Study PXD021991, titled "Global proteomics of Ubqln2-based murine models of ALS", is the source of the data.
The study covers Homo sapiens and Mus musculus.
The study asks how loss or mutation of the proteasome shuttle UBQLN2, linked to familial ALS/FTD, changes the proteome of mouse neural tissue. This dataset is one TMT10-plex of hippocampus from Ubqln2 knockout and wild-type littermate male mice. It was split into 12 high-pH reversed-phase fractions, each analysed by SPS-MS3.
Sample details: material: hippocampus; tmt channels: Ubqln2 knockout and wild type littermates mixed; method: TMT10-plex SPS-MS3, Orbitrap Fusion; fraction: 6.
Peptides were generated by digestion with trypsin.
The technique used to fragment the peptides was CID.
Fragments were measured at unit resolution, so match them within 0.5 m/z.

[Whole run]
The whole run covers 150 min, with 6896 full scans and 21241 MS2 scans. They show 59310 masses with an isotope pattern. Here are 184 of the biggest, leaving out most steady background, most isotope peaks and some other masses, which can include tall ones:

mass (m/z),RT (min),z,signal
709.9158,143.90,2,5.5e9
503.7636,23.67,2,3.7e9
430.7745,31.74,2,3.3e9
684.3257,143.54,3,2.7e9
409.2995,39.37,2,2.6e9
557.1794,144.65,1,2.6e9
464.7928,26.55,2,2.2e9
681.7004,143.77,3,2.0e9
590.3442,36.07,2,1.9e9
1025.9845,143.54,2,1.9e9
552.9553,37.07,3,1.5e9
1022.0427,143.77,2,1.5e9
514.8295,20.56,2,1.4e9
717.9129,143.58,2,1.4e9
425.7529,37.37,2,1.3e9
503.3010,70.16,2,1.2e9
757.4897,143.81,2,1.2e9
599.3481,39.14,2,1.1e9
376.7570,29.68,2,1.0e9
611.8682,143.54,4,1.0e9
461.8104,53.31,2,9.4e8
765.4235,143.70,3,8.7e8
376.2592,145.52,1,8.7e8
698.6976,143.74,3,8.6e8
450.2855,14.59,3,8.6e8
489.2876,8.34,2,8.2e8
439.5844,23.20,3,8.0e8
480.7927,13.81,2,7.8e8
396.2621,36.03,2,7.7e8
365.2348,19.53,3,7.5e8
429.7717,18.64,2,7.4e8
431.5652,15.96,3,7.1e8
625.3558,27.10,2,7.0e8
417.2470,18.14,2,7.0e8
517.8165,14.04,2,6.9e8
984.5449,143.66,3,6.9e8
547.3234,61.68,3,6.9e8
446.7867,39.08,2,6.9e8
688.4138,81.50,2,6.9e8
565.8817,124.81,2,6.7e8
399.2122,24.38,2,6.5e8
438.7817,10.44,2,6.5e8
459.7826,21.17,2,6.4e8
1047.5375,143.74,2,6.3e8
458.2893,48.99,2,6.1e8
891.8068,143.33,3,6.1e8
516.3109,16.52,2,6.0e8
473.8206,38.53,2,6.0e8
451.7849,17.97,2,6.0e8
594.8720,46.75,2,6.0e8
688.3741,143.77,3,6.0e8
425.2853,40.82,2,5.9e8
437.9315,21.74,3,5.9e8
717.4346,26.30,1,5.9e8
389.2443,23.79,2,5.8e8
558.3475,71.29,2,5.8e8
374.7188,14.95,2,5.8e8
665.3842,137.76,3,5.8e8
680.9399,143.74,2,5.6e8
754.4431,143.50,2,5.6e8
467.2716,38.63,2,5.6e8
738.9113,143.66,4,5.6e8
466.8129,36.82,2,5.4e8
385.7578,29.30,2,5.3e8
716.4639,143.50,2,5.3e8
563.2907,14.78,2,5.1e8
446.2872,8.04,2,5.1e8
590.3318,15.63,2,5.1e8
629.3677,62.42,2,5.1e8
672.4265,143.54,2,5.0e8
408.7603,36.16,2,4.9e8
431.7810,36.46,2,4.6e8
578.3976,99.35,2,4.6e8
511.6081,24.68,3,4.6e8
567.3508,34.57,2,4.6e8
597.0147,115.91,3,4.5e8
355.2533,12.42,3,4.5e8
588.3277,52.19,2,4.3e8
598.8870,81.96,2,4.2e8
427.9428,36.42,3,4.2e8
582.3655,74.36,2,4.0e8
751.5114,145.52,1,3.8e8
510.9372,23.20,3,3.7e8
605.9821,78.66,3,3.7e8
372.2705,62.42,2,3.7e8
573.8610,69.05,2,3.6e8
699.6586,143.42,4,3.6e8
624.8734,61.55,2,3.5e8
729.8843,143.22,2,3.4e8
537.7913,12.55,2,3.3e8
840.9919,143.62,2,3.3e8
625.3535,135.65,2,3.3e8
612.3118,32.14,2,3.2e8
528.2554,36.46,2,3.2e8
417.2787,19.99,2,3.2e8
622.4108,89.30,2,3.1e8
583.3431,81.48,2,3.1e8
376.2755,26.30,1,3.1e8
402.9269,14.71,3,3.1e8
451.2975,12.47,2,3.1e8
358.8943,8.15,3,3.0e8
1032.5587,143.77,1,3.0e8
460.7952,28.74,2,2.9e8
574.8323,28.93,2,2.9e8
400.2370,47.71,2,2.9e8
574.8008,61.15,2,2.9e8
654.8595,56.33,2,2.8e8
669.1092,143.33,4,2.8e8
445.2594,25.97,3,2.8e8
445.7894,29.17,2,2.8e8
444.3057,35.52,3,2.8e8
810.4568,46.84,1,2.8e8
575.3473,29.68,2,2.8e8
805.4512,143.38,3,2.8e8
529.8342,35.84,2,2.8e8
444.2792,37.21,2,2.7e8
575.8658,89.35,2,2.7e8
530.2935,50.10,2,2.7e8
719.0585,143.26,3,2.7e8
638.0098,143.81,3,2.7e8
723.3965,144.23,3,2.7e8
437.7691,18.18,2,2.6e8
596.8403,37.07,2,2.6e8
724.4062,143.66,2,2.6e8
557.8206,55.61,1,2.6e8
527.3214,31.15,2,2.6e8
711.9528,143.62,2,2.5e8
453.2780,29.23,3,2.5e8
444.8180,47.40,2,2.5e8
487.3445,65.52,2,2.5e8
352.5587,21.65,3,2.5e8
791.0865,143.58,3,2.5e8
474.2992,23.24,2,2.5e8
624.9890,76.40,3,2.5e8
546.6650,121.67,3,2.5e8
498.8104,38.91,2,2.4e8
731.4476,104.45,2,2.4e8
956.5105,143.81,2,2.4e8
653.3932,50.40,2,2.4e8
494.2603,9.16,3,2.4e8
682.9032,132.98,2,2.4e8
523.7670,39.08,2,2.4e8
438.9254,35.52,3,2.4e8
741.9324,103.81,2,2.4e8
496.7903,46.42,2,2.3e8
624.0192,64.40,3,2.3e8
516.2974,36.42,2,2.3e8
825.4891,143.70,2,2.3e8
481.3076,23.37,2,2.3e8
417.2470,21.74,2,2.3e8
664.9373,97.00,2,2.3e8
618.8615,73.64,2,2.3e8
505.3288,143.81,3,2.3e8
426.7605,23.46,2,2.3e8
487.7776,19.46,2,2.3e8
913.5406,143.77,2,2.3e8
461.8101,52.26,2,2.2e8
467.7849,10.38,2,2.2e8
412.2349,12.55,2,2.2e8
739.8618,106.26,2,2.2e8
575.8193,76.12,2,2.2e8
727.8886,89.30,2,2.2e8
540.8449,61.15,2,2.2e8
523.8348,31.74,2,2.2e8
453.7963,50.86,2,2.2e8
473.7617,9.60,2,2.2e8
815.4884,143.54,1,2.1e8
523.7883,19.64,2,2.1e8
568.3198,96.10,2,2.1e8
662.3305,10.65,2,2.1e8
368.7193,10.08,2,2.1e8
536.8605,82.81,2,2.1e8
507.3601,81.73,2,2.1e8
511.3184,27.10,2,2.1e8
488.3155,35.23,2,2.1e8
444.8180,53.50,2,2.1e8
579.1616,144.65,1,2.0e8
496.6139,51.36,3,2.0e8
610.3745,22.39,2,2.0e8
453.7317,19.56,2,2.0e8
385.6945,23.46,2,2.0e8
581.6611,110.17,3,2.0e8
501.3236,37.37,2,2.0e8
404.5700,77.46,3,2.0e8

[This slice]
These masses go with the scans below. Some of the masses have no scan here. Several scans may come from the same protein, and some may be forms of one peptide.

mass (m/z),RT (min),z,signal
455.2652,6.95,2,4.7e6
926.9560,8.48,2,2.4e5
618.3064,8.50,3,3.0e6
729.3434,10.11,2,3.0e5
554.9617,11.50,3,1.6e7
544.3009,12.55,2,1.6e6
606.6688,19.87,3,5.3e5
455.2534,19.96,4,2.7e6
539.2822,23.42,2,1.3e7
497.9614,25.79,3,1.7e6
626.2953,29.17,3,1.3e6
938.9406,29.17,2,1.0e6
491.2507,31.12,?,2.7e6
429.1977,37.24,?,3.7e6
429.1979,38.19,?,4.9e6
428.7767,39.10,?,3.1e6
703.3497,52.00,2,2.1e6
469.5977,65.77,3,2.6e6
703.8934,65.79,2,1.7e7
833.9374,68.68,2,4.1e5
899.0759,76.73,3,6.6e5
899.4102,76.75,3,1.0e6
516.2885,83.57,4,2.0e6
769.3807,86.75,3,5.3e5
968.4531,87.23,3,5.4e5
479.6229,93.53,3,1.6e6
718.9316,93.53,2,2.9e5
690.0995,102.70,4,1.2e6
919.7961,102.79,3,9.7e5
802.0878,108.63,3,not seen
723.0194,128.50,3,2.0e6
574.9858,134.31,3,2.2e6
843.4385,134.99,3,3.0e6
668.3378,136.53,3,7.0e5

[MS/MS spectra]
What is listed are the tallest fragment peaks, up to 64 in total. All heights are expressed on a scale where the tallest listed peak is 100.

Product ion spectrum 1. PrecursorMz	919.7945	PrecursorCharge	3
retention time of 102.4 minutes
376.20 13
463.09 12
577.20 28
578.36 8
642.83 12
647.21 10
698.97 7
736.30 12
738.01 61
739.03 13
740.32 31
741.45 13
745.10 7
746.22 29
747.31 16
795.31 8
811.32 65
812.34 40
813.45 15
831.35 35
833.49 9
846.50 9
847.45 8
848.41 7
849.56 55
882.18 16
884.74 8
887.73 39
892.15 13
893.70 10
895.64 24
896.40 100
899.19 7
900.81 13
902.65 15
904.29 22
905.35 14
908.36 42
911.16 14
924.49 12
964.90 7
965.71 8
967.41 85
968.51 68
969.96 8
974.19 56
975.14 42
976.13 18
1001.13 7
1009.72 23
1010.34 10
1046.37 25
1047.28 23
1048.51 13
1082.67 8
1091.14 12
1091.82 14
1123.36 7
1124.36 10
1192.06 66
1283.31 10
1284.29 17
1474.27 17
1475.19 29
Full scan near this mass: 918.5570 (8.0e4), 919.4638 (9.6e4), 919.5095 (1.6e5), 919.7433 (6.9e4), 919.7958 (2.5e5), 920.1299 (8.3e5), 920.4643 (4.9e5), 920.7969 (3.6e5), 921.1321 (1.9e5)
Candidate: [+229.1629]-C[+57.0215]AGEVSAAASNNIC[+57.0215]GVGVAYNSK[+229.1629], secure
Protein: Neuroendocrine convertase 2 (Pcsk2, P21661)
Matched peaks: y1+ 376.20, y2+ 463.09, y3+ 577.20, y3+ 13C 578.36, b4+ 647.21, y11++ 698.97, b13++ 738.01, y4+ 740.32, y4+ 13C 741.45, b5+ 746.22, b5+ 13C 747.31, y5+ 811.32, y5+ 13C 812.34, b15++ 846.50, y15++ 892.15, b16++ 896.40, b7+ 904.29, b7+ 13C 905.35, b17++ 924.49, b18-H2O++ 964.90, y7+ 967.41, b18++ 974.19, b19++ 1009.72, b9+ 1046.37, b20++ 1091.14, y9+ 1123.36

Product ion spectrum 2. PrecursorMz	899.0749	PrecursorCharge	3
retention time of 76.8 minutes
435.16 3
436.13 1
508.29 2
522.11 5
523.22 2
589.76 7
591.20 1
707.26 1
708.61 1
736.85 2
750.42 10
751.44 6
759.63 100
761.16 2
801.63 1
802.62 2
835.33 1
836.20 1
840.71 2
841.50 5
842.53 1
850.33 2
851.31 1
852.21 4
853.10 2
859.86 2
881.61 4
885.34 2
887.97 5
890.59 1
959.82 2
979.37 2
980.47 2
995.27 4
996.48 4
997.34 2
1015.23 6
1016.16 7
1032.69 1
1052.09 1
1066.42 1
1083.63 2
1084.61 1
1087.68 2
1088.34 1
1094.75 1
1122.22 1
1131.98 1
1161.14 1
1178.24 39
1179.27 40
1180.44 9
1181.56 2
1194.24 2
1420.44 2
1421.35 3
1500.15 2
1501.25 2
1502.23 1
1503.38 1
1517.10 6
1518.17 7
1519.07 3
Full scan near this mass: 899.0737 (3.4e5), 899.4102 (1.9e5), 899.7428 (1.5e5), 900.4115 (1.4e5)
Candidate: [+229.1629]-ESYQDYYPPETNGNTGGASPYR, probable
Protein: Amyloid-beta A4 precursor protein-binding family A member 2 (Apba2, P98084)
Matched peaks: y3+ 435.16, y3+ 13C 436.13, y4+ 522.11, y4+ 13C 523.22, y15-H2O++ 750.42, y15++ 759.63, b5+ 852.21, b5+ 13C 853.10, y10+ 979.37, b6+ 1015.23, b7+ 1178.24, b20++ 1179.27, y14+ 1420.44

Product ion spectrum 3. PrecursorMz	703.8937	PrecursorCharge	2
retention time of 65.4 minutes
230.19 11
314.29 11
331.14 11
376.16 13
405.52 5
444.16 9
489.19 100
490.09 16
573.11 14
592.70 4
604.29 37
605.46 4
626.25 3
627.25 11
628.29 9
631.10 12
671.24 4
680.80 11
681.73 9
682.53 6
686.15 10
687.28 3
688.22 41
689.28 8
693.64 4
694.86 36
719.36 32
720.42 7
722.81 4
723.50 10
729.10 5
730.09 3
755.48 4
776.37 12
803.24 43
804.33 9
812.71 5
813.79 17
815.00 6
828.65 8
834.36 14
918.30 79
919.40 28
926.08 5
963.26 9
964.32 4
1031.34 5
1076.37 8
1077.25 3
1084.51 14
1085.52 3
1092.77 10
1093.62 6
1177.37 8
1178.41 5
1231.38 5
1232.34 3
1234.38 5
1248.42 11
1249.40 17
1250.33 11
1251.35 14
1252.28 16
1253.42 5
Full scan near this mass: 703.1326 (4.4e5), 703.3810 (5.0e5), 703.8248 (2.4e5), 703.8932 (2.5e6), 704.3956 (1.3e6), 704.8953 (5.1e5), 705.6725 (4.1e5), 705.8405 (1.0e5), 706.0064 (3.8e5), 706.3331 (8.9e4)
Candidate: [+229.1629]-TIEDDDLK[+229.1629], secure
Protein: Protein phosphatase 1H (Ppm1h, Q3UYC0)
Matched peaks: b1+ 331.14, y1+ 376.16, b2+ 444.16, y2+ 489.19, y2+ 13C 490.09, b3+ 573.11, y3+ 604.29, y3+ 13C 605.46, b4-NH3+ 671.24, b4+ 688.22, b4+ 13C 689.28, precursor-H2O++ 694.86, y4+ 719.36, y4+ 13C 720.42, b5+ 803.24, b5+ 13C 804.33, y5+ 834.36, b6+ 918.30, b6+ 13C 919.40, y6+ 963.26, y6+ 13C 964.32, b7+ 1031.34, y7+ 1076.37, y7+ 13C 1077.25

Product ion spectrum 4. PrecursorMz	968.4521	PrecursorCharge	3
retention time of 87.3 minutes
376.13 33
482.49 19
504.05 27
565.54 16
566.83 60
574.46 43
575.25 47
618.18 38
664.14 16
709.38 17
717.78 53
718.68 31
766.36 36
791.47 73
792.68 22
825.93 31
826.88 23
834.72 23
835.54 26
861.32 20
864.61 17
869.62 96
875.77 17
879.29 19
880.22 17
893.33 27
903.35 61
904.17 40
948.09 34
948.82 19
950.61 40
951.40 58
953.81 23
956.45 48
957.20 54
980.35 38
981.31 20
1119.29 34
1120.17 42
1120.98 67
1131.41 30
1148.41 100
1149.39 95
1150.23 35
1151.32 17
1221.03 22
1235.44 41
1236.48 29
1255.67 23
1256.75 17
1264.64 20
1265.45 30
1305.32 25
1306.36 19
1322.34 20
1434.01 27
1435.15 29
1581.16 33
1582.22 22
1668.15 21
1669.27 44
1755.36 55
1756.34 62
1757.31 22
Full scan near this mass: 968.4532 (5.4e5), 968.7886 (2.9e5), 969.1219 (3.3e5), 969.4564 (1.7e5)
Candidate: [+229.1629]-ETC[+57.0215]SPVSEGEEFSSPATNTC[+57.0215]GAK[+229.1629], secure
Protein: Solute carrier family 7 member 14 (Slc7a14, Q8BXR1)
Matched peaks: y1+ 376.13, y3+ 504.05, y10++ 618.18, y4+ 664.14, b11++ 717.78, b12++ 791.47, b13-H2O++ 825.93, b13++ 834.72, y6-H2O+ 861.32, y14++ 864.61, y6+ 879.29, y15++ 893.33, b6+ 903.35, b6+ 13C 904.17, y16-NH3++ or y16-H2O++ 948.82, b16-H2O++ or b16-NH3++ 953.81, y16++ 957.20, y7+ 980.35, y7+ 13C 981.31, b8+ 1119.29, b19++ 1120.98, y9+ 1148.41, y10+ 1235.44, y10+ 13C 1236.48, b22-H2O++ 1255.67, b22++ or y22-NH3++ 1264.64, b10+ 1305.32, b10+ 13C 1306.36

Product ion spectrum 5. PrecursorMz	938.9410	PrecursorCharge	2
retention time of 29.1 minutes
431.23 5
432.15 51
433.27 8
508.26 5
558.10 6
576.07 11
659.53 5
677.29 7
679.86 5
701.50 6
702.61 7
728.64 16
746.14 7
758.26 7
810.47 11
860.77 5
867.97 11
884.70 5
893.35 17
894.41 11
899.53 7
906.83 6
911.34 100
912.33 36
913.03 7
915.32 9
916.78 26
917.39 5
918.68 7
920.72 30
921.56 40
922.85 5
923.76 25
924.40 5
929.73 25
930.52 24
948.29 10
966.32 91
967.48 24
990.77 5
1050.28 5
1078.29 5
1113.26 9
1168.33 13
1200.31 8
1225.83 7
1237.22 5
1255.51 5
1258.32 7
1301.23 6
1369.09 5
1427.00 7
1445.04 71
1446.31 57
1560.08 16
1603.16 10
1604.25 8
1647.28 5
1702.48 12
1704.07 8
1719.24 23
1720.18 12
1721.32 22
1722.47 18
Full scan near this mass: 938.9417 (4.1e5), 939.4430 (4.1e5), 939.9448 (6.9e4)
Candidate: [+229.1629]-SDGSTSSDTTSNSFVR, secure
Protein: Voltage-dependent L-type calcium channel subunit beta-1 (Cacnb1, Q8R3Z5) (or a close relative)
Matched peaks: b2+ 432.15, b2+ 13C 433.27, y4+ 508.26, b4-H2O+ 558.10, b4+ 576.07, b5+ 677.29, b6-H2O+ 746.14, y7+ 810.47, y8-H2O+ 893.35, y8-H2O+ 13C 894.41, y8+ 911.34, y8+ 13C 912.33, precursor-H2O++ 929.73, b8-H2O+ 948.29, b8+ 966.32, b8+ 13C 967.48, y10+ 1113.26, b10+ 1168.33, y11+ 1200.31, b11+ 1255.51, b15+ 1702.48

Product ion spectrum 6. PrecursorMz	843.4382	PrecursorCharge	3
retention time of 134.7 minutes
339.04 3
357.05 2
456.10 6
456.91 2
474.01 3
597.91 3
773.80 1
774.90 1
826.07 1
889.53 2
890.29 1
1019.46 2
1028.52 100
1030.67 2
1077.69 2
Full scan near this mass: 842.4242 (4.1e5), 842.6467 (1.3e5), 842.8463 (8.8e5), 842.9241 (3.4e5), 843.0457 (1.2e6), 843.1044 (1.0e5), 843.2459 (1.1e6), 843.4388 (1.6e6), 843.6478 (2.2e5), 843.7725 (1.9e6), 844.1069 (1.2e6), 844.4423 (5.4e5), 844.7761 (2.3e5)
Candidate: [+42.0106]-ASSSVPPATAPAAAGGPGPGFGFASK[+229.1629], uncertain
Protein: Phosphatidylinositol 5-phosphate 4-kinase type-2 gamma (Pip4k2c, Q91XU3), if the peptide is right
Matched peaks: b5+ 474.01, y21++ 1028.52, y22++ 1077.69

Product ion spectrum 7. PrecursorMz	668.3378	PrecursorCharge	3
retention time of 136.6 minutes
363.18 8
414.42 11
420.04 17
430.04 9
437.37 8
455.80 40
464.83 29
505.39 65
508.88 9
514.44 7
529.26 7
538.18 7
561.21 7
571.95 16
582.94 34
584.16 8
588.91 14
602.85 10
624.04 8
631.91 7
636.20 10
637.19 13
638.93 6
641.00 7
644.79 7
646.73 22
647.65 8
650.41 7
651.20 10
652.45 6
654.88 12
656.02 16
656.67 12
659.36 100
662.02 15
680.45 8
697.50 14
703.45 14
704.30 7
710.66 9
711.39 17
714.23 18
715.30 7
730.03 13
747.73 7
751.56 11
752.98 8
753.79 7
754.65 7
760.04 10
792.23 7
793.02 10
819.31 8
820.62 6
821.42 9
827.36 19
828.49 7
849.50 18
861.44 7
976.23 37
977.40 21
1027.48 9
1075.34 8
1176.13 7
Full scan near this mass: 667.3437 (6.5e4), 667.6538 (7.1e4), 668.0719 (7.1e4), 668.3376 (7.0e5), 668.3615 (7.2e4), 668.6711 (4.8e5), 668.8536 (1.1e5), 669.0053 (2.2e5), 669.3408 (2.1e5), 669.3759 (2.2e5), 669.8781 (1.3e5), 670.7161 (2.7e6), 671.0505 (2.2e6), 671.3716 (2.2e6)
Candidate: [+229.1629]-TVVGQITVDMM[+15.9949]YGGMR, probable
Protein: Citrate synthase, mitochondrial (Cs, Q9CZU6)
Matched peaks: y4+ 420.04, b2+ 430.04, b8-H2O++ 505.39, b3+ 529.26, y9++ 538.18, b9++ 571.95, y5+ 582.94, y10++ 588.91, y11-H2O++ 636.20, b10++ 637.19, b11++ 710.66, b5+ 714.23, b5+ 13C 715.30, y6+ 730.03, b12++ 792.23, b6+ 827.36, b6+ 13C 828.49, b14++ 849.50, y8+ 976.23, y8+ 13C 977.40, b8+ 1027.48, y9+ 1075.34

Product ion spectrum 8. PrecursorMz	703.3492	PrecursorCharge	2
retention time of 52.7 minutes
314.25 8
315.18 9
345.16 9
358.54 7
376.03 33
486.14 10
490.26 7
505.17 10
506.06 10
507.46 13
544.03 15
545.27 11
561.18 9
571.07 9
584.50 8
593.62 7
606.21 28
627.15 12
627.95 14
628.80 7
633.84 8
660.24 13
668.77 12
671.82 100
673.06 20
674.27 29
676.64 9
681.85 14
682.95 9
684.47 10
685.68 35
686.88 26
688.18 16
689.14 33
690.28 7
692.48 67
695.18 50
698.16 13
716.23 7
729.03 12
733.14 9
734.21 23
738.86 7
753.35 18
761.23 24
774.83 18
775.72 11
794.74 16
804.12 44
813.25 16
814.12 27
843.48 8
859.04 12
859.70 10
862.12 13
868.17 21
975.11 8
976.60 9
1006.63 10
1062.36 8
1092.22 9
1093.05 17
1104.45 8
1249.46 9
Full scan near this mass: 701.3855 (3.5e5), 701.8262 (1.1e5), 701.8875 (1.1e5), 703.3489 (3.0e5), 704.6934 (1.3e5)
Candidate: [+229.1629]-DSWDEIQQR, probable
Protein: Brefeldin A-inhibited guanine nucleotide-exchange protein 2 (Arfgef2, A2A5R2)
Matched peaks: b1+ 345.16, y4+ 544.03, precursor-NH3++ 695.18, b4+ 733.14, b5+ 862.12, b6+ 975.11

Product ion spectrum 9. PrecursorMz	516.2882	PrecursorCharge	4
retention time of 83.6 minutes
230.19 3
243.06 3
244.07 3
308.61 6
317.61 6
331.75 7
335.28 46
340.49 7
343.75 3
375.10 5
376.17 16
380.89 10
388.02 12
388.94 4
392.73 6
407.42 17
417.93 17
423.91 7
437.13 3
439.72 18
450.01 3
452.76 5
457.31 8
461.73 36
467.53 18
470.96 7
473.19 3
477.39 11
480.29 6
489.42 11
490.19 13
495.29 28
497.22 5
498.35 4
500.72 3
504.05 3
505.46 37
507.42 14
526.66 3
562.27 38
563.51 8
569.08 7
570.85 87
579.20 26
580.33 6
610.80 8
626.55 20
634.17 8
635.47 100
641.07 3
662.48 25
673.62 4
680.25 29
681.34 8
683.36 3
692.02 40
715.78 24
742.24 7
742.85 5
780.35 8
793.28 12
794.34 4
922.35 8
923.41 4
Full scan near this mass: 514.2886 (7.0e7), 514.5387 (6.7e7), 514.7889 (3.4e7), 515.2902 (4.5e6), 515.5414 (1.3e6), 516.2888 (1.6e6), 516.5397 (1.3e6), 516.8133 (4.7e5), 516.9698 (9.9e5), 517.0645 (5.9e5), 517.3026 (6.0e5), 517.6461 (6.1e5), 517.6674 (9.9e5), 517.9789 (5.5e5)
Candidate: [+229.1629]-YSVTLELNEDHRK[+229.1629], secure
Protein: La-related protein 6 (Larp6, Q8BN59)
Matched peaks: y3++ 335.28, y1+ 376.17, y7+++ 380.89, y5++ 457.31, b6++ or y9+++ 461.73, b2+ 480.29, y10+++ 495.29, y7++ 570.85, b3+ 579.20, b3+ 13C 580.33, y8++ 635.47, b4+ 680.25, b4+ 13C 681.34, y9++ 692.02, b5+ 793.28, b5+ 13C 794.34, b6+ 922.35, b6+ 13C 923.41

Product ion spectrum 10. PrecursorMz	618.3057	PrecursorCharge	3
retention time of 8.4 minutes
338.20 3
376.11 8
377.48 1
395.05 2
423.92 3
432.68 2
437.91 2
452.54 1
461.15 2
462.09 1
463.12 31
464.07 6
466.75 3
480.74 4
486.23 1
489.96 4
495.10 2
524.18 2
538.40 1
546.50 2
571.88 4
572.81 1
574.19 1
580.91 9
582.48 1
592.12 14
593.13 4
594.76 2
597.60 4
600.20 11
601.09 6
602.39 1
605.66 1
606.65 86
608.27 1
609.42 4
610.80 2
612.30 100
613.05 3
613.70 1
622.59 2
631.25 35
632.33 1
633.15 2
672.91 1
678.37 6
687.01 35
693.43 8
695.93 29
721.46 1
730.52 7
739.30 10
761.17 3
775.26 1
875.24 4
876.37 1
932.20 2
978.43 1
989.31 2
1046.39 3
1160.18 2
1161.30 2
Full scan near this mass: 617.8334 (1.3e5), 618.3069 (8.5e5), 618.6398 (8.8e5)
Candidate: [+229.1629]-SSDNQNGGGNTESK[+229.1629], secure
Protein: ATP-dependent RNA helicase DDX3Y (Ddx3y, Q62095)
Matched peaks: y1+ 376.11, y2+ 463.12, y2+ 13C 464.07, b7++ 466.75, y8-H2O++ 480.74, b10++ 580.91, y3+ 592.12, y3+ 13C 593.13, precursor-H2O+++ 612.30, b11++ 631.25, b12-H2O++ 687.01, y4+ 693.43, b12++ 695.93, b13++ 739.30, b5+ 761.17, b6+ 875.24, b6+ 13C 876.37, b8+ 989.31, b9+ 1046.39

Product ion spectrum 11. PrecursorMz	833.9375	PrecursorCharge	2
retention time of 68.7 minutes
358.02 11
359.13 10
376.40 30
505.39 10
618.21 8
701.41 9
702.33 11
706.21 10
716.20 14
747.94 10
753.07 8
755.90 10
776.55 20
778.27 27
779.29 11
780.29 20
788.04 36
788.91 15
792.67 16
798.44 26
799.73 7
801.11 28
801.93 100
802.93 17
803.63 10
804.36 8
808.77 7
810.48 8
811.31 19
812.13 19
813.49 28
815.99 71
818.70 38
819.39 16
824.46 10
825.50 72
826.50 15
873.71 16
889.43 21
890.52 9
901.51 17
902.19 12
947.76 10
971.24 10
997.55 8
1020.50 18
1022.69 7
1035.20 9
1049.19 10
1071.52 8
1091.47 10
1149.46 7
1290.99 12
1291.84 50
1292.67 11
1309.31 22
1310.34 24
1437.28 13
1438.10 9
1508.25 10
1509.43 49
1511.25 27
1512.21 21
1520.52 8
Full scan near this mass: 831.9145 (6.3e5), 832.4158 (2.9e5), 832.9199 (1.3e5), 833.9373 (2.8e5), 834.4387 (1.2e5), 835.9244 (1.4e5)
Candidate: [+229.1629]-QC[+57.0215]NGSLC[+57.0215]LEK[+229.1629], secure
Protein: Isoform 5 of BCL11 transcription factor A (Bcl11a, Q9QYE3-13) (or a close relative)
Matched peaks: y1+ 376.40, y2+ 505.39, y3+ 618.21, b5+ 776.55, y4+ 778.27, y4+ 13C 779.29, b6+ 889.43, b6+ 13C 890.52, y8+ 1149.46, b9+ 1291.84, b9+ 13C 1292.67

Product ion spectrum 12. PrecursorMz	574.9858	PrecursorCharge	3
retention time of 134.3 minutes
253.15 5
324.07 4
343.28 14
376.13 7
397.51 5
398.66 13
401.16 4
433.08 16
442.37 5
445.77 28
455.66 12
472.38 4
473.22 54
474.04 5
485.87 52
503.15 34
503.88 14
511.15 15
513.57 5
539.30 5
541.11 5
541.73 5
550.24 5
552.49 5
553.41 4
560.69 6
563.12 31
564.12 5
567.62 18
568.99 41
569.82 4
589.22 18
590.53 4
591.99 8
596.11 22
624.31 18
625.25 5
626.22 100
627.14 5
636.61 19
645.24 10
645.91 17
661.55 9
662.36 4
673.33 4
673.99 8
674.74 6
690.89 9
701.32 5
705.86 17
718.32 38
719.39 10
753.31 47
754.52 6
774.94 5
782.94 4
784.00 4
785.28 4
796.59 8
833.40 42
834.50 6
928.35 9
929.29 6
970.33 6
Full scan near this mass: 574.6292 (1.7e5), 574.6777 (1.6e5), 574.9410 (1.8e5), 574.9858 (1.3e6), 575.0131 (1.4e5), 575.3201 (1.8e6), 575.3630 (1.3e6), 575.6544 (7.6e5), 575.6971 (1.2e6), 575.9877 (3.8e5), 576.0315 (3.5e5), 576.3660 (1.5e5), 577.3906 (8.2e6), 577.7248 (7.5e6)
Candidate: [+229.1629]-LPALEHDEGMLLR, secure
Protein: Dedicator of cytokinesis protein 3 (Dock3, Q8CIQ7)
Matched peaks: b1+ 343.28, y3+ 401.16, b6++ 445.77, y8++ 485.87, b7++ 503.15, b3+ 511.15, y9++ 550.24, b8++ 567.62, precursor-H2O+++ 568.99, y5+ 589.22, b9++ 596.11, b4+ 624.31, b4+ 13C 625.25, b10++ 661.55, y12++ 690.89, y6+ or b11++ 718.32, b5+ 753.31, b12++ 774.94, y7+ 833.40, y7+ 13C 834.50, y8+ 970.33

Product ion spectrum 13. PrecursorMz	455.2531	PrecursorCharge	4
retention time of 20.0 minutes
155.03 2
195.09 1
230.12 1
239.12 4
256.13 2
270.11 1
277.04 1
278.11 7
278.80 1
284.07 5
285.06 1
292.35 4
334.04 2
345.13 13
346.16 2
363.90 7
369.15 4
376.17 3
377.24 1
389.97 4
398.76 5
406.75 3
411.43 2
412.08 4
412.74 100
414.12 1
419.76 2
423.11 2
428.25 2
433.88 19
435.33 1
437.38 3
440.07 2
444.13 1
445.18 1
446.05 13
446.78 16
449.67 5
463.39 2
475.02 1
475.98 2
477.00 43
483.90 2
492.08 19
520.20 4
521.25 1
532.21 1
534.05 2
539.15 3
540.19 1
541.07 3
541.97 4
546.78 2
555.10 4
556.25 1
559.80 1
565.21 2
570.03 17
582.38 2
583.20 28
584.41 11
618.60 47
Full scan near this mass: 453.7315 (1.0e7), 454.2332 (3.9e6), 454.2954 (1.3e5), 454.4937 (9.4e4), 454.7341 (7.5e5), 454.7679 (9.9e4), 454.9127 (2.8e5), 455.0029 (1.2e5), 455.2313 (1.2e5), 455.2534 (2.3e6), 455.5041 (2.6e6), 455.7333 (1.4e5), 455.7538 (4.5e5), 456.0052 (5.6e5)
Candidate: [+229.1629]-DTHPGEPEK[+229.1629]PPR, secure
Protein: Myelin expression factor 2 (Myef2, Q8C854)
Matched peaks: b1+ 345.13, y9+++ 412.74, b6++ 433.88, b2+ 446.05, y6++ 477.00, y11+++ 492.08, b8++ 546.78, y8++ 570.03, b3+ 583.20, y9++ 618.60

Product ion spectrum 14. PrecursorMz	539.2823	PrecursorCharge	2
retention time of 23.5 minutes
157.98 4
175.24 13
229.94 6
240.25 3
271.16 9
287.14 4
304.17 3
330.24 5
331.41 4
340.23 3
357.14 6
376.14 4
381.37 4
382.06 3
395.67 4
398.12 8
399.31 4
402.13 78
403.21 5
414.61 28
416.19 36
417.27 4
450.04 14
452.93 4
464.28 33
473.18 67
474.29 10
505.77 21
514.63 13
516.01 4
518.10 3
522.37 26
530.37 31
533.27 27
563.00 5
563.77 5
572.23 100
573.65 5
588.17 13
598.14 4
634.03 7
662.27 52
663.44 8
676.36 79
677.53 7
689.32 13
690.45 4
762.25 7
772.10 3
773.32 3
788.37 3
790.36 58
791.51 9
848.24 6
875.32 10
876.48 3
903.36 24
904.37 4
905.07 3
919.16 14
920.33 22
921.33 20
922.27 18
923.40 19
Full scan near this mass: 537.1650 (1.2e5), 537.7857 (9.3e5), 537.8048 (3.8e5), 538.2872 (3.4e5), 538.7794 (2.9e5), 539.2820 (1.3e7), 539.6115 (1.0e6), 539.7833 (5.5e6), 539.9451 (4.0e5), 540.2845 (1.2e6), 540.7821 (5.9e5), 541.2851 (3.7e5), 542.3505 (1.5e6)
Candidate: [+229.1629]-GDMEQIR, secure
Protein: Dedicator of cytokinesis protein 3 (Dock3, Q8CIQ7)
Matched peaks: y1-NH3+ 157.98, y1+ 175.24, y2-NH3+ 271.16, b1+ 287.14, b2+ 402.13, b2+ 13C 403.21, y3+ 416.19, y3+ 13C 417.27, precursor-H2O++ 530.37, b3+ 533.27, b4+ 662.27, b4+ 13C 663.44, y5+ 676.36, y5+ 13C 677.53, b5+ 790.36, b5+ 13C 791.51, b6+ 903.36, b6+ 13C 904.37

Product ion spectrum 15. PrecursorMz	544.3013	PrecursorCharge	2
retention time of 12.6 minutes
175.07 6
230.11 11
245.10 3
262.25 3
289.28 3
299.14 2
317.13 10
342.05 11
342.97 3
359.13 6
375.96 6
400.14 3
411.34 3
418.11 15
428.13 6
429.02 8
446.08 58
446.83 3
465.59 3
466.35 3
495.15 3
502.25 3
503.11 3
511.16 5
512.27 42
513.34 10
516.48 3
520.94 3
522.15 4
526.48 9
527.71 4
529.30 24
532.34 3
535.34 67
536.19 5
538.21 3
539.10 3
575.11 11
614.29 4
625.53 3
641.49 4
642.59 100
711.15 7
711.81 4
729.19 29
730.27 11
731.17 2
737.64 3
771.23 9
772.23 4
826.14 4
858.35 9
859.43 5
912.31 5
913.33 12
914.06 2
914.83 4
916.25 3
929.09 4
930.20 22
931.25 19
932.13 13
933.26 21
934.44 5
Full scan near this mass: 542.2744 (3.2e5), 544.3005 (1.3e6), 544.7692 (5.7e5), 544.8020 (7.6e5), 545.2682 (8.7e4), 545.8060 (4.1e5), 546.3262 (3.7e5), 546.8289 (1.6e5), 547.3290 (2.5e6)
Candidate: [+229.1629]-SEPVSPSR, secure
Protein: Myocyte-specific enhancer factor 2D (Mef2d, Q63943)
Matched peaks: y1+ 175.07, b1+ 317.13, y3-NH3+ 342.05, y3+ 359.13, a2+ 418.11, y4-NH3+ or b2-NH3+ 429.02, y4+ or b2+ 446.08, precursor-H2O++ 535.34, y6+ or b4+ 642.59, b5-H2O+ 711.15, b5+ 729.19, b5+ 13C 730.27, y7+ 771.23, y7+ 13C 772.23, b7+ 913.33

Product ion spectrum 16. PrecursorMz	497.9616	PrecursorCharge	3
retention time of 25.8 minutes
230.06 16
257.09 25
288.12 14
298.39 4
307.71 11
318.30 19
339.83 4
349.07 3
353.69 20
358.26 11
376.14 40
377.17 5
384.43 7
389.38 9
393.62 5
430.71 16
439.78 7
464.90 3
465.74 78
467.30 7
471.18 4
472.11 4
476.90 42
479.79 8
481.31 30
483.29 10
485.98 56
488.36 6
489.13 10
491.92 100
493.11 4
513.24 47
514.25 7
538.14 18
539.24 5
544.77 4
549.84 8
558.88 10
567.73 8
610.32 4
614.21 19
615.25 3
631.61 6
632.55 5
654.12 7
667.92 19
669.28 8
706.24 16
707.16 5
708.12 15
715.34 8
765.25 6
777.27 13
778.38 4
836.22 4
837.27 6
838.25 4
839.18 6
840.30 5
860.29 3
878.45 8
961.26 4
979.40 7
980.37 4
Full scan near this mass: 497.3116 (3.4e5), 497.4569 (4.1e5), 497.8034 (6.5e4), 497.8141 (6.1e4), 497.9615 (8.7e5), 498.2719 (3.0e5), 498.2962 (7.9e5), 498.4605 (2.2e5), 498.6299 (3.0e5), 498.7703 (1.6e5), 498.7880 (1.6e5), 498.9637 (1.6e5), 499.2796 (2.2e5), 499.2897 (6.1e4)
Candidate: [+229.1629]-PGPGPAATTHK[+229.1629], secure
Protein: Spastin (Spast, Q9QYY8)
Matched peaks: y3++ 307.71, b5++ 318.30, b6++ 353.69, y4++ 358.26, y1+ 376.14, y1+ 13C 377.17, b7++ or y10+++ 389.38, y5++ 393.62, b8-H2O++ 430.71, b8++ 439.78, b9-H2O++ or b3+ 481.31, precursor-H2O+++ 491.92, y2+ 513.24, y2+ 13C 514.25, b4+ 538.14, b4+ 13C 539.24, b10-H2O++ 549.84, b10++ 558.88, y3+ 614.21, y3+ 13C 615.25, b6+ 706.24, b6+ 13C 707.16, y4+ 715.34, b7+ 777.27, b7+ 13C 778.38, b8-H2O+ 860.29, b8+ 878.45, b9+ 979.40, b9+ 13C 980.37

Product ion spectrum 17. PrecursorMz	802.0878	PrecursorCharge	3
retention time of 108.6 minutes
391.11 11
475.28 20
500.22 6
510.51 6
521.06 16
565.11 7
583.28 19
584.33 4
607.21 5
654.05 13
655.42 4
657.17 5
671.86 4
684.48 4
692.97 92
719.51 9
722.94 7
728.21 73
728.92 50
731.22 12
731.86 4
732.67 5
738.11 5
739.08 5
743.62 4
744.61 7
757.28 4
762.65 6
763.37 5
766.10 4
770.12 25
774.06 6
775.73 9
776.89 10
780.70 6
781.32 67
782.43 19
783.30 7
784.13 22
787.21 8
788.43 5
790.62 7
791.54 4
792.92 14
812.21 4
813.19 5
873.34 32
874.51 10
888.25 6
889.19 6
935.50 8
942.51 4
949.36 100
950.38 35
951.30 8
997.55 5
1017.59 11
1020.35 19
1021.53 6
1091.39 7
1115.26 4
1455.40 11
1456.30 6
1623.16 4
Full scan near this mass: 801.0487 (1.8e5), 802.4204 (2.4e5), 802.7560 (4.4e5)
Candidate: [+229.1629]-GSFPLAASGPAQAAPAPPPEDAR, probable
Protein: Polyisoprenoid diphosphate/phosphate phosphohydrolase PLPP6 (Plpp6, Q9D4F2)
Matched peaks: y7++ 391.11, y9++ 475.28, b3+ 521.06, b12++ 657.17, b13++ 692.97, b14-H2O++ 719.51, y15++ 722.94, b14++ 728.21, b5+ 731.22, y16-H2O++ 757.28, y7-H2O+ 763.37, b15++ 776.89, y7+ 781.32, y7+ 13C 782.43, b6-H2O+ 784.13, y17-H2O++ 792.92, b16++ 812.21, b7+ 873.34, b7+ 13C 874.51, y9+ 949.36, y9+ 13C 950.38, b9+ 1017.59, y10+ 1020.35, y10+ 13C 1021.53, y11+ 1091.39, b14+ 1455.40, b14+ 13C 1456.30

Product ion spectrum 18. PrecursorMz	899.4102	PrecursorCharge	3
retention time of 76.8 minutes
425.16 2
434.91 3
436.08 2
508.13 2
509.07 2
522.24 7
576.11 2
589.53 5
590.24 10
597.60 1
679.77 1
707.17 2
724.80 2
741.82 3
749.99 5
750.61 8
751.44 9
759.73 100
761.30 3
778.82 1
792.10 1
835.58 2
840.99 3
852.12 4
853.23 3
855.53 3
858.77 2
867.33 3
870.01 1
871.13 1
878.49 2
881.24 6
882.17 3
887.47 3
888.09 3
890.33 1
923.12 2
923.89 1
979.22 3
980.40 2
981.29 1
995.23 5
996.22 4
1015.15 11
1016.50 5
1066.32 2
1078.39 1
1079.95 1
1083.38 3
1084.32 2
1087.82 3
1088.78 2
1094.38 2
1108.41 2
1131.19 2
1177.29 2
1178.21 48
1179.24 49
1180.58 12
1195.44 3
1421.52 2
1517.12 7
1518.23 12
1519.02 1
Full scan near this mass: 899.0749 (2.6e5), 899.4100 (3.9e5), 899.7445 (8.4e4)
Candidate: [+229.1629]-ESYQDYYPPETNGNTGGASPYR at M+1, uncertain; alternatively [+229.1629]-ESYQDYYPPETNGN[+0.9840]TGGASPYR, outside chance; alternatively [+229.1629]-ESYQDYYPPETN[+0.9840]GNTGGASPYR, outside chance
A deamidated peptide is hard to tell from a heavier isotope of the unmodified one.
Protein: Amyloid-beta A4 precursor protein-binding family A member 2 (Apba2, P98084)
Matched peaks, taking the likeliest candidate: y3+ 434.91, y5-NH3+ 576.11, b7++ 590.24, b10++ 751.44, y15++ 759.73, b5+ 852.12, y10+ 979.22, y10+ 13C 980.40, b6+ 1015.15, b7+ 1178.21, b20++ 1179.24

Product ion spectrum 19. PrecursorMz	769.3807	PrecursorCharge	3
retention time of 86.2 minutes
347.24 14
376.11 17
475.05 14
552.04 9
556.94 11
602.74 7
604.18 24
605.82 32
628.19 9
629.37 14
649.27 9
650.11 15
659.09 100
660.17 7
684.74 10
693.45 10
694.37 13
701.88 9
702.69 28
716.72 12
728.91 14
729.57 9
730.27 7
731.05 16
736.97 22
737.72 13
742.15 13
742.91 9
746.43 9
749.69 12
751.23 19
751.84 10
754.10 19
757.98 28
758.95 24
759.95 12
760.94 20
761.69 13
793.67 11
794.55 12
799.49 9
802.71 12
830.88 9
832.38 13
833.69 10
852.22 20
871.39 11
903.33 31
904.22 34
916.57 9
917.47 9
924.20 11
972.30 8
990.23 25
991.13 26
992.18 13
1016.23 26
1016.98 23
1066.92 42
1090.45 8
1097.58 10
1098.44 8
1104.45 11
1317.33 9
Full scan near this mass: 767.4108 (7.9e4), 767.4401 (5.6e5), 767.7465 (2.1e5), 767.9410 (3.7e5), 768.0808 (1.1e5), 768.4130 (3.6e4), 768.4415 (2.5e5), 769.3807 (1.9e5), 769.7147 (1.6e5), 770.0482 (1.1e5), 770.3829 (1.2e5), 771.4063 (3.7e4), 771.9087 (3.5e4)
Candidate: [+229.1629]-Q[+0.9840]QAAMGSQGNLSAEVEQATR, favoured; alternatively [+229.1629]-QQ[+0.9840]AAMGSQGNLSAEVEQATR, outside chance
Same sequence; the site is what is uncertain.
Protein: V-type proton ATPase subunit G 2 (Atp6v1g2, Q9WTT4)
Matched peaks, taking the likeliest candidate: y3+ 347.24, y4+ 475.05, y10++ 552.04, b10++ 602.74, y5+ 604.18, b11++ 659.09, y13++ 701.88, b13-H2O++ 728.91, y7+ 832.38, y8+ 903.33, b7+ 904.22, b16++ 916.57, y9+ 990.23, b18++ 1016.23, b19++ 1066.92

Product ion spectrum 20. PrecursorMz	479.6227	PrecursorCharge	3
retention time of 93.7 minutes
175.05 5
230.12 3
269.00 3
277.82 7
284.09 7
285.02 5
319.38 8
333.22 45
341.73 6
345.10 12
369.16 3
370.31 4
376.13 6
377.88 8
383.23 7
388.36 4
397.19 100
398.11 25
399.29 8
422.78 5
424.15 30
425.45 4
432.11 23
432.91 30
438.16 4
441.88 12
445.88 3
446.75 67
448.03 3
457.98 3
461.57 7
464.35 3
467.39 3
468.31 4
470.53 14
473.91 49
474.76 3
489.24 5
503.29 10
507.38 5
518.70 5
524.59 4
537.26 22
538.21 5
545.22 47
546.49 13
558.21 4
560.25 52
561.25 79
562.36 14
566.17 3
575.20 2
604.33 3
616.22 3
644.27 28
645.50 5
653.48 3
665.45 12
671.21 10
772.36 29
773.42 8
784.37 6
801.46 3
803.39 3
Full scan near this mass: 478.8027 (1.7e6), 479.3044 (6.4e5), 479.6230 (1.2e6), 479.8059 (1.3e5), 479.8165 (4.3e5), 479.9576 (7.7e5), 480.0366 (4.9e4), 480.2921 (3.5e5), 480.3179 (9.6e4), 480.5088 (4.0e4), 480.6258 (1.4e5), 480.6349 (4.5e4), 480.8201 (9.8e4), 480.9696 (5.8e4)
Candidate: [+229.1629]-GHLQQVLSGLR, secure
Protein: Tubulin-specific chaperone D (Tbcd, Q8BYA0)
Matched peaks: y1+ 175.05, b4++ 333.22, y3+ 345.10, b5++ 397.19, b2+ 424.15, y4+ 432.11, y8-H2O++ 441.88, b6++ 446.75, precursor-H2O+++ 473.91, b7++ 503.29, y9++ 507.38, b3+ 537.26, b3+ 13C 538.21, y5+ 545.22, y6+ 644.27, y7+ 772.36, y7+ 13C 773.42

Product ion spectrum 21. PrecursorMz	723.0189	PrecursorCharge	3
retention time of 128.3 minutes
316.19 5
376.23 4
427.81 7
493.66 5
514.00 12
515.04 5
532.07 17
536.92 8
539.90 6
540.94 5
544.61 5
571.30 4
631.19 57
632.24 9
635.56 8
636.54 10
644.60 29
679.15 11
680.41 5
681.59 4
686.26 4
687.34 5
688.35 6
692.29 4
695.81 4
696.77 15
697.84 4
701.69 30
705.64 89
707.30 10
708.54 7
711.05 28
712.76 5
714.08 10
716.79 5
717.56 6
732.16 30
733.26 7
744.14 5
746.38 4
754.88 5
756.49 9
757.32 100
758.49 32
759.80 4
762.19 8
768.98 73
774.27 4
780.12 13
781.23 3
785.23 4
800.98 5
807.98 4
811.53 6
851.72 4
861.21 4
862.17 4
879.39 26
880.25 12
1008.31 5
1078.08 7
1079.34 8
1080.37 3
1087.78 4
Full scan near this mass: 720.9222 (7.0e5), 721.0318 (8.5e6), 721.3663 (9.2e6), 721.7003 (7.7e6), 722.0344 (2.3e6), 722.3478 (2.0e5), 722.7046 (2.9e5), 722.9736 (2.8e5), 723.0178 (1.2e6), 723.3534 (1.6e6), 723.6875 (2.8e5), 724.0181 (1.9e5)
Candidate: [+229.1629]-N[+0.9840]GEIIPMSSEFTPETER, probable
Protein: Protein phosphatase 1H (Ppm1h, Q3UYC0)
Matched peaks: b3-NH3+ 514.00, b3-NH3+ 13C 515.04, b8++ 536.92, y5+ 631.19, y5+ 13C 632.24, b10++ 644.60, y12-H2O++ 696.77, y12++ 705.64, y6+ 732.16, y6+ 13C 733.26, b5+ 757.32, b5+ 13C 758.49, b12++ 768.98, y7+ 879.39, y7+ 13C 880.25, y8+ 1008.31

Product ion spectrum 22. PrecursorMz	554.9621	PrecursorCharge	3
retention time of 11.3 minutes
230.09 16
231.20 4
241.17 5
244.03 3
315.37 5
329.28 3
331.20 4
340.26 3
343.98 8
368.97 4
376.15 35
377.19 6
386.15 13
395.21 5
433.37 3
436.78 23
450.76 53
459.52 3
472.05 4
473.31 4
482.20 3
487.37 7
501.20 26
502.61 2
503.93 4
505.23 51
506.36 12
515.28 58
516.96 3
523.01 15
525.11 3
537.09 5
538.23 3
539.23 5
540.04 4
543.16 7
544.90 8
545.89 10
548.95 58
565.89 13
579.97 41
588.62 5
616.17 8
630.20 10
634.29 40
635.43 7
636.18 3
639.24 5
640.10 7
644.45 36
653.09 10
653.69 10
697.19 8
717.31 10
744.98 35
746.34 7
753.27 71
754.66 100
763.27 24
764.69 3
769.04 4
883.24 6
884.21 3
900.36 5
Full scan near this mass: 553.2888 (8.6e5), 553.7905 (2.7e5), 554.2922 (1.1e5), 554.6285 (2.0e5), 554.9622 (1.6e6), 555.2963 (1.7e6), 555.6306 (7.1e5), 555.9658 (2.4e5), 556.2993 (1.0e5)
Candidate: [+229.1629]-RPSSGGEEEEK[+229.1629], secure
Protein: Cell cycle and apoptosis regulator protein 2 (Ccar2, Q8VDP4)
Matched peaks: y1+ 376.15, y1+ 13C 377.19, b1+ or b6++ 386.15, b7++ 450.76, y2+ 505.23, y2+ 13C 506.36, b8++ 515.28, precursor-H2O+++ 548.95, b9++ 579.97, y10-H2O++ 630.20, y3+ 634.29, y3+ 13C 635.43, b10++ 644.45, y4+ 763.27, b7+ 900.36

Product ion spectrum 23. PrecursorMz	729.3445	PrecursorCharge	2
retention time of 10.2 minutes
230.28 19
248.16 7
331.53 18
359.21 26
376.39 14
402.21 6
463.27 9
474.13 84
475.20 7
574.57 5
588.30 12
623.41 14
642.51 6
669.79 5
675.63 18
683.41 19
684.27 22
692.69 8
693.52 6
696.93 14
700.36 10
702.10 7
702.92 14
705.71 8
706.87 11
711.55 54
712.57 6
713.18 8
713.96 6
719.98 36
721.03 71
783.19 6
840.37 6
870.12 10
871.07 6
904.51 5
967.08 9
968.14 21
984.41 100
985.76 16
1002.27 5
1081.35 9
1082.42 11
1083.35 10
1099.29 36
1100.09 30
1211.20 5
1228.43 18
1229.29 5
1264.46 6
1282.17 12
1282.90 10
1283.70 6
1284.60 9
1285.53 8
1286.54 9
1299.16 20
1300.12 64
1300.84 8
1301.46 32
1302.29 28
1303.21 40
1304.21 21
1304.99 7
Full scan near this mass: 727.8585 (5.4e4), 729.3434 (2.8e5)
Candidate: [+229.1629]-EDNSC[+57.0215]C[+57.0215]SK[+229.1629], secure
Protein: Ubiquitin carboxyl-terminal hydrolase 54 (Usp54, Q8BL06)
Matched peaks: b1+ 359.21, y1+ 376.39, y2+ 463.27, b2+ 474.13, b2+ 13C 475.20, b3+ 588.30, y3+ 623.41, precursor-H2O++ 719.98, y4+ 783.19, y6+ 984.41, b7+ 1082.42, b7+ 13C 1083.35, y7+ 1099.29

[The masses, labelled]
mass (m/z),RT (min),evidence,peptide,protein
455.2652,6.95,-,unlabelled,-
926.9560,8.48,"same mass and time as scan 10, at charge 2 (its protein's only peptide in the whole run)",[+229.1629]-SSDNQNGGGNTESK[+229.1629],Ddx3y (rests on one peptide)
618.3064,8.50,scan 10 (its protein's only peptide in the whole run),[+229.1629]-SSDNQNGGGNTESK[+229.1629],Ddx3y (rests on one peptide)
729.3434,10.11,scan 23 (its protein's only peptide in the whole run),[+229.1629]-EDNSC[+57.0215]C[+57.0215]SK[+229.1629],Usp54 (rests on one peptide)
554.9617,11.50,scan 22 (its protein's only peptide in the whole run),[+229.1629]-RPSSGGEEEEK[+229.1629],Ccar2 (rests on one peptide)
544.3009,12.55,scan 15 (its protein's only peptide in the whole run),[+229.1629]-SEPVSPSR,Mef2d (rests on one peptide)
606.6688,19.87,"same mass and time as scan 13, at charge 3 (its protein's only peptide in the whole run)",[+229.1629]-DTHPGEPEK[+229.1629]PPR,Myef2 (rests on one peptide)
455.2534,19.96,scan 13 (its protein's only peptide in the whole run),[+229.1629]-DTHPGEPEK[+229.1629]PPR,Myef2 (rests on one peptide)
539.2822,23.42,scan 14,[+229.1629]-GDMEQIR,Dock3
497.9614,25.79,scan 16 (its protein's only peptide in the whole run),[+229.1629]-PGPGPAATTHK[+229.1629],Spast (rests on one peptide)
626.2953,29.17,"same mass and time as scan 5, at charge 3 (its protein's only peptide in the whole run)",[+229.1629]-SDGSTSSDTTSNSFVR,Cacnb1 (or a close relative) (rests on one peptide)
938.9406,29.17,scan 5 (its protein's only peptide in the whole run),[+229.1629]-SDGSTSSDTTSNSFVR,Cacnb1 (or a close relative) (rests on one peptide)
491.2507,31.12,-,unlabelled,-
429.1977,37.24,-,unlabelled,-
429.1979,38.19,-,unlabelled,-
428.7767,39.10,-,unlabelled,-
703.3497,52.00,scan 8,[+229.1629]-DSWDEIQQR,Arfgef2
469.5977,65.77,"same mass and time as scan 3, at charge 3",[+229.1629]-TIEDDDLK[+229.1629],Ppm1h
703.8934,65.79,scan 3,[+229.1629]-TIEDDDLK[+229.1629],Ppm1h
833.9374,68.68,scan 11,[+229.1629]-QC[+57.0215]NGSLC[+57.0215]LEK[+229.1629],Bcl11a (or a close relative)
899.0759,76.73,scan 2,[+229.1629]-ESYQDYYPPETNGNTGGASPYR,Apba2
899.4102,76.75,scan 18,[+229.1629]-ESYQDYYPPETNGNTGGASPYR at M+1 (uncertain),Apba2
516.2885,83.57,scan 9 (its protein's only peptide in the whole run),[+229.1629]-YSVTLELNEDHRK[+229.1629],Larp6 (rests on one peptide)
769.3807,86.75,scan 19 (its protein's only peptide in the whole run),[+229.1629]-Q[+0.9840]QAAMGSQGNLSAEVEQATR (site uncertain),Atp6v1g2 (rests on one peptide)
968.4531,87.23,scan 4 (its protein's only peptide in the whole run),[+229.1629]-ETC[+57.0215]SPVSEGEEFSSPATNTC[+57.0215]GAK[+229.1629],Slc7a14 (rests on one peptide)
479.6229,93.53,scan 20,[+229.1629]-GHLQQVLSGLR,Tbcd
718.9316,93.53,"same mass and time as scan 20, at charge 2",[+229.1629]-GHLQQVLSGLR,Tbcd
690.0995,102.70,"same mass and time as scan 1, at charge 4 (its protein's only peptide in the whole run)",[+229.1629]-C[+57.0215]AGEVSAAASNNIC[+57.0215]GVGVAYNSK[+229.1629],Pcsk2 (rests on one peptide)
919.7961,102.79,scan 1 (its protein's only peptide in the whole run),[+229.1629]-C[+57.0215]AGEVSAAASNNIC[+57.0215]GVGVAYNSK[+229.1629],Pcsk2 (rests on one peptide)
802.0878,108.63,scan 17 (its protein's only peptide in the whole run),[+229.1629]-GSFPLAASGPAQAAPAPPPEDAR,Plpp6 (rests on one peptide)
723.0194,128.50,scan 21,[+229.1629]-N[+0.9840]GEIIPMSSEFTPETER,Ppm1h
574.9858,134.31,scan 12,[+229.1629]-LPALEHDEGMLLR,Dock3
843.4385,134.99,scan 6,[+42.0106]-ASSSVPPATAPAAAGGPGPGFGFASK[+229.1629] (uncertain),"Pip4k2c, if the peptide is right"
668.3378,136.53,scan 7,[+229.1629]-TVVGQITVDMM[+15.9949]YGGMR,Cs

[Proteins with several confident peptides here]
- Scans 3 and 21: 2 peptides of Protein phosphatase 1H (Ppm1h, Q3UYC0). These scans cover residues 295-311 and 361-368 of its 513 residues.
- Scans 12 and 14: 2 peptides of Dedicator of cytokinesis protein 3 (Dock3, Q8CIQ7). These scans cover residues 386-392 and 1979-1991 of its 2027 residues.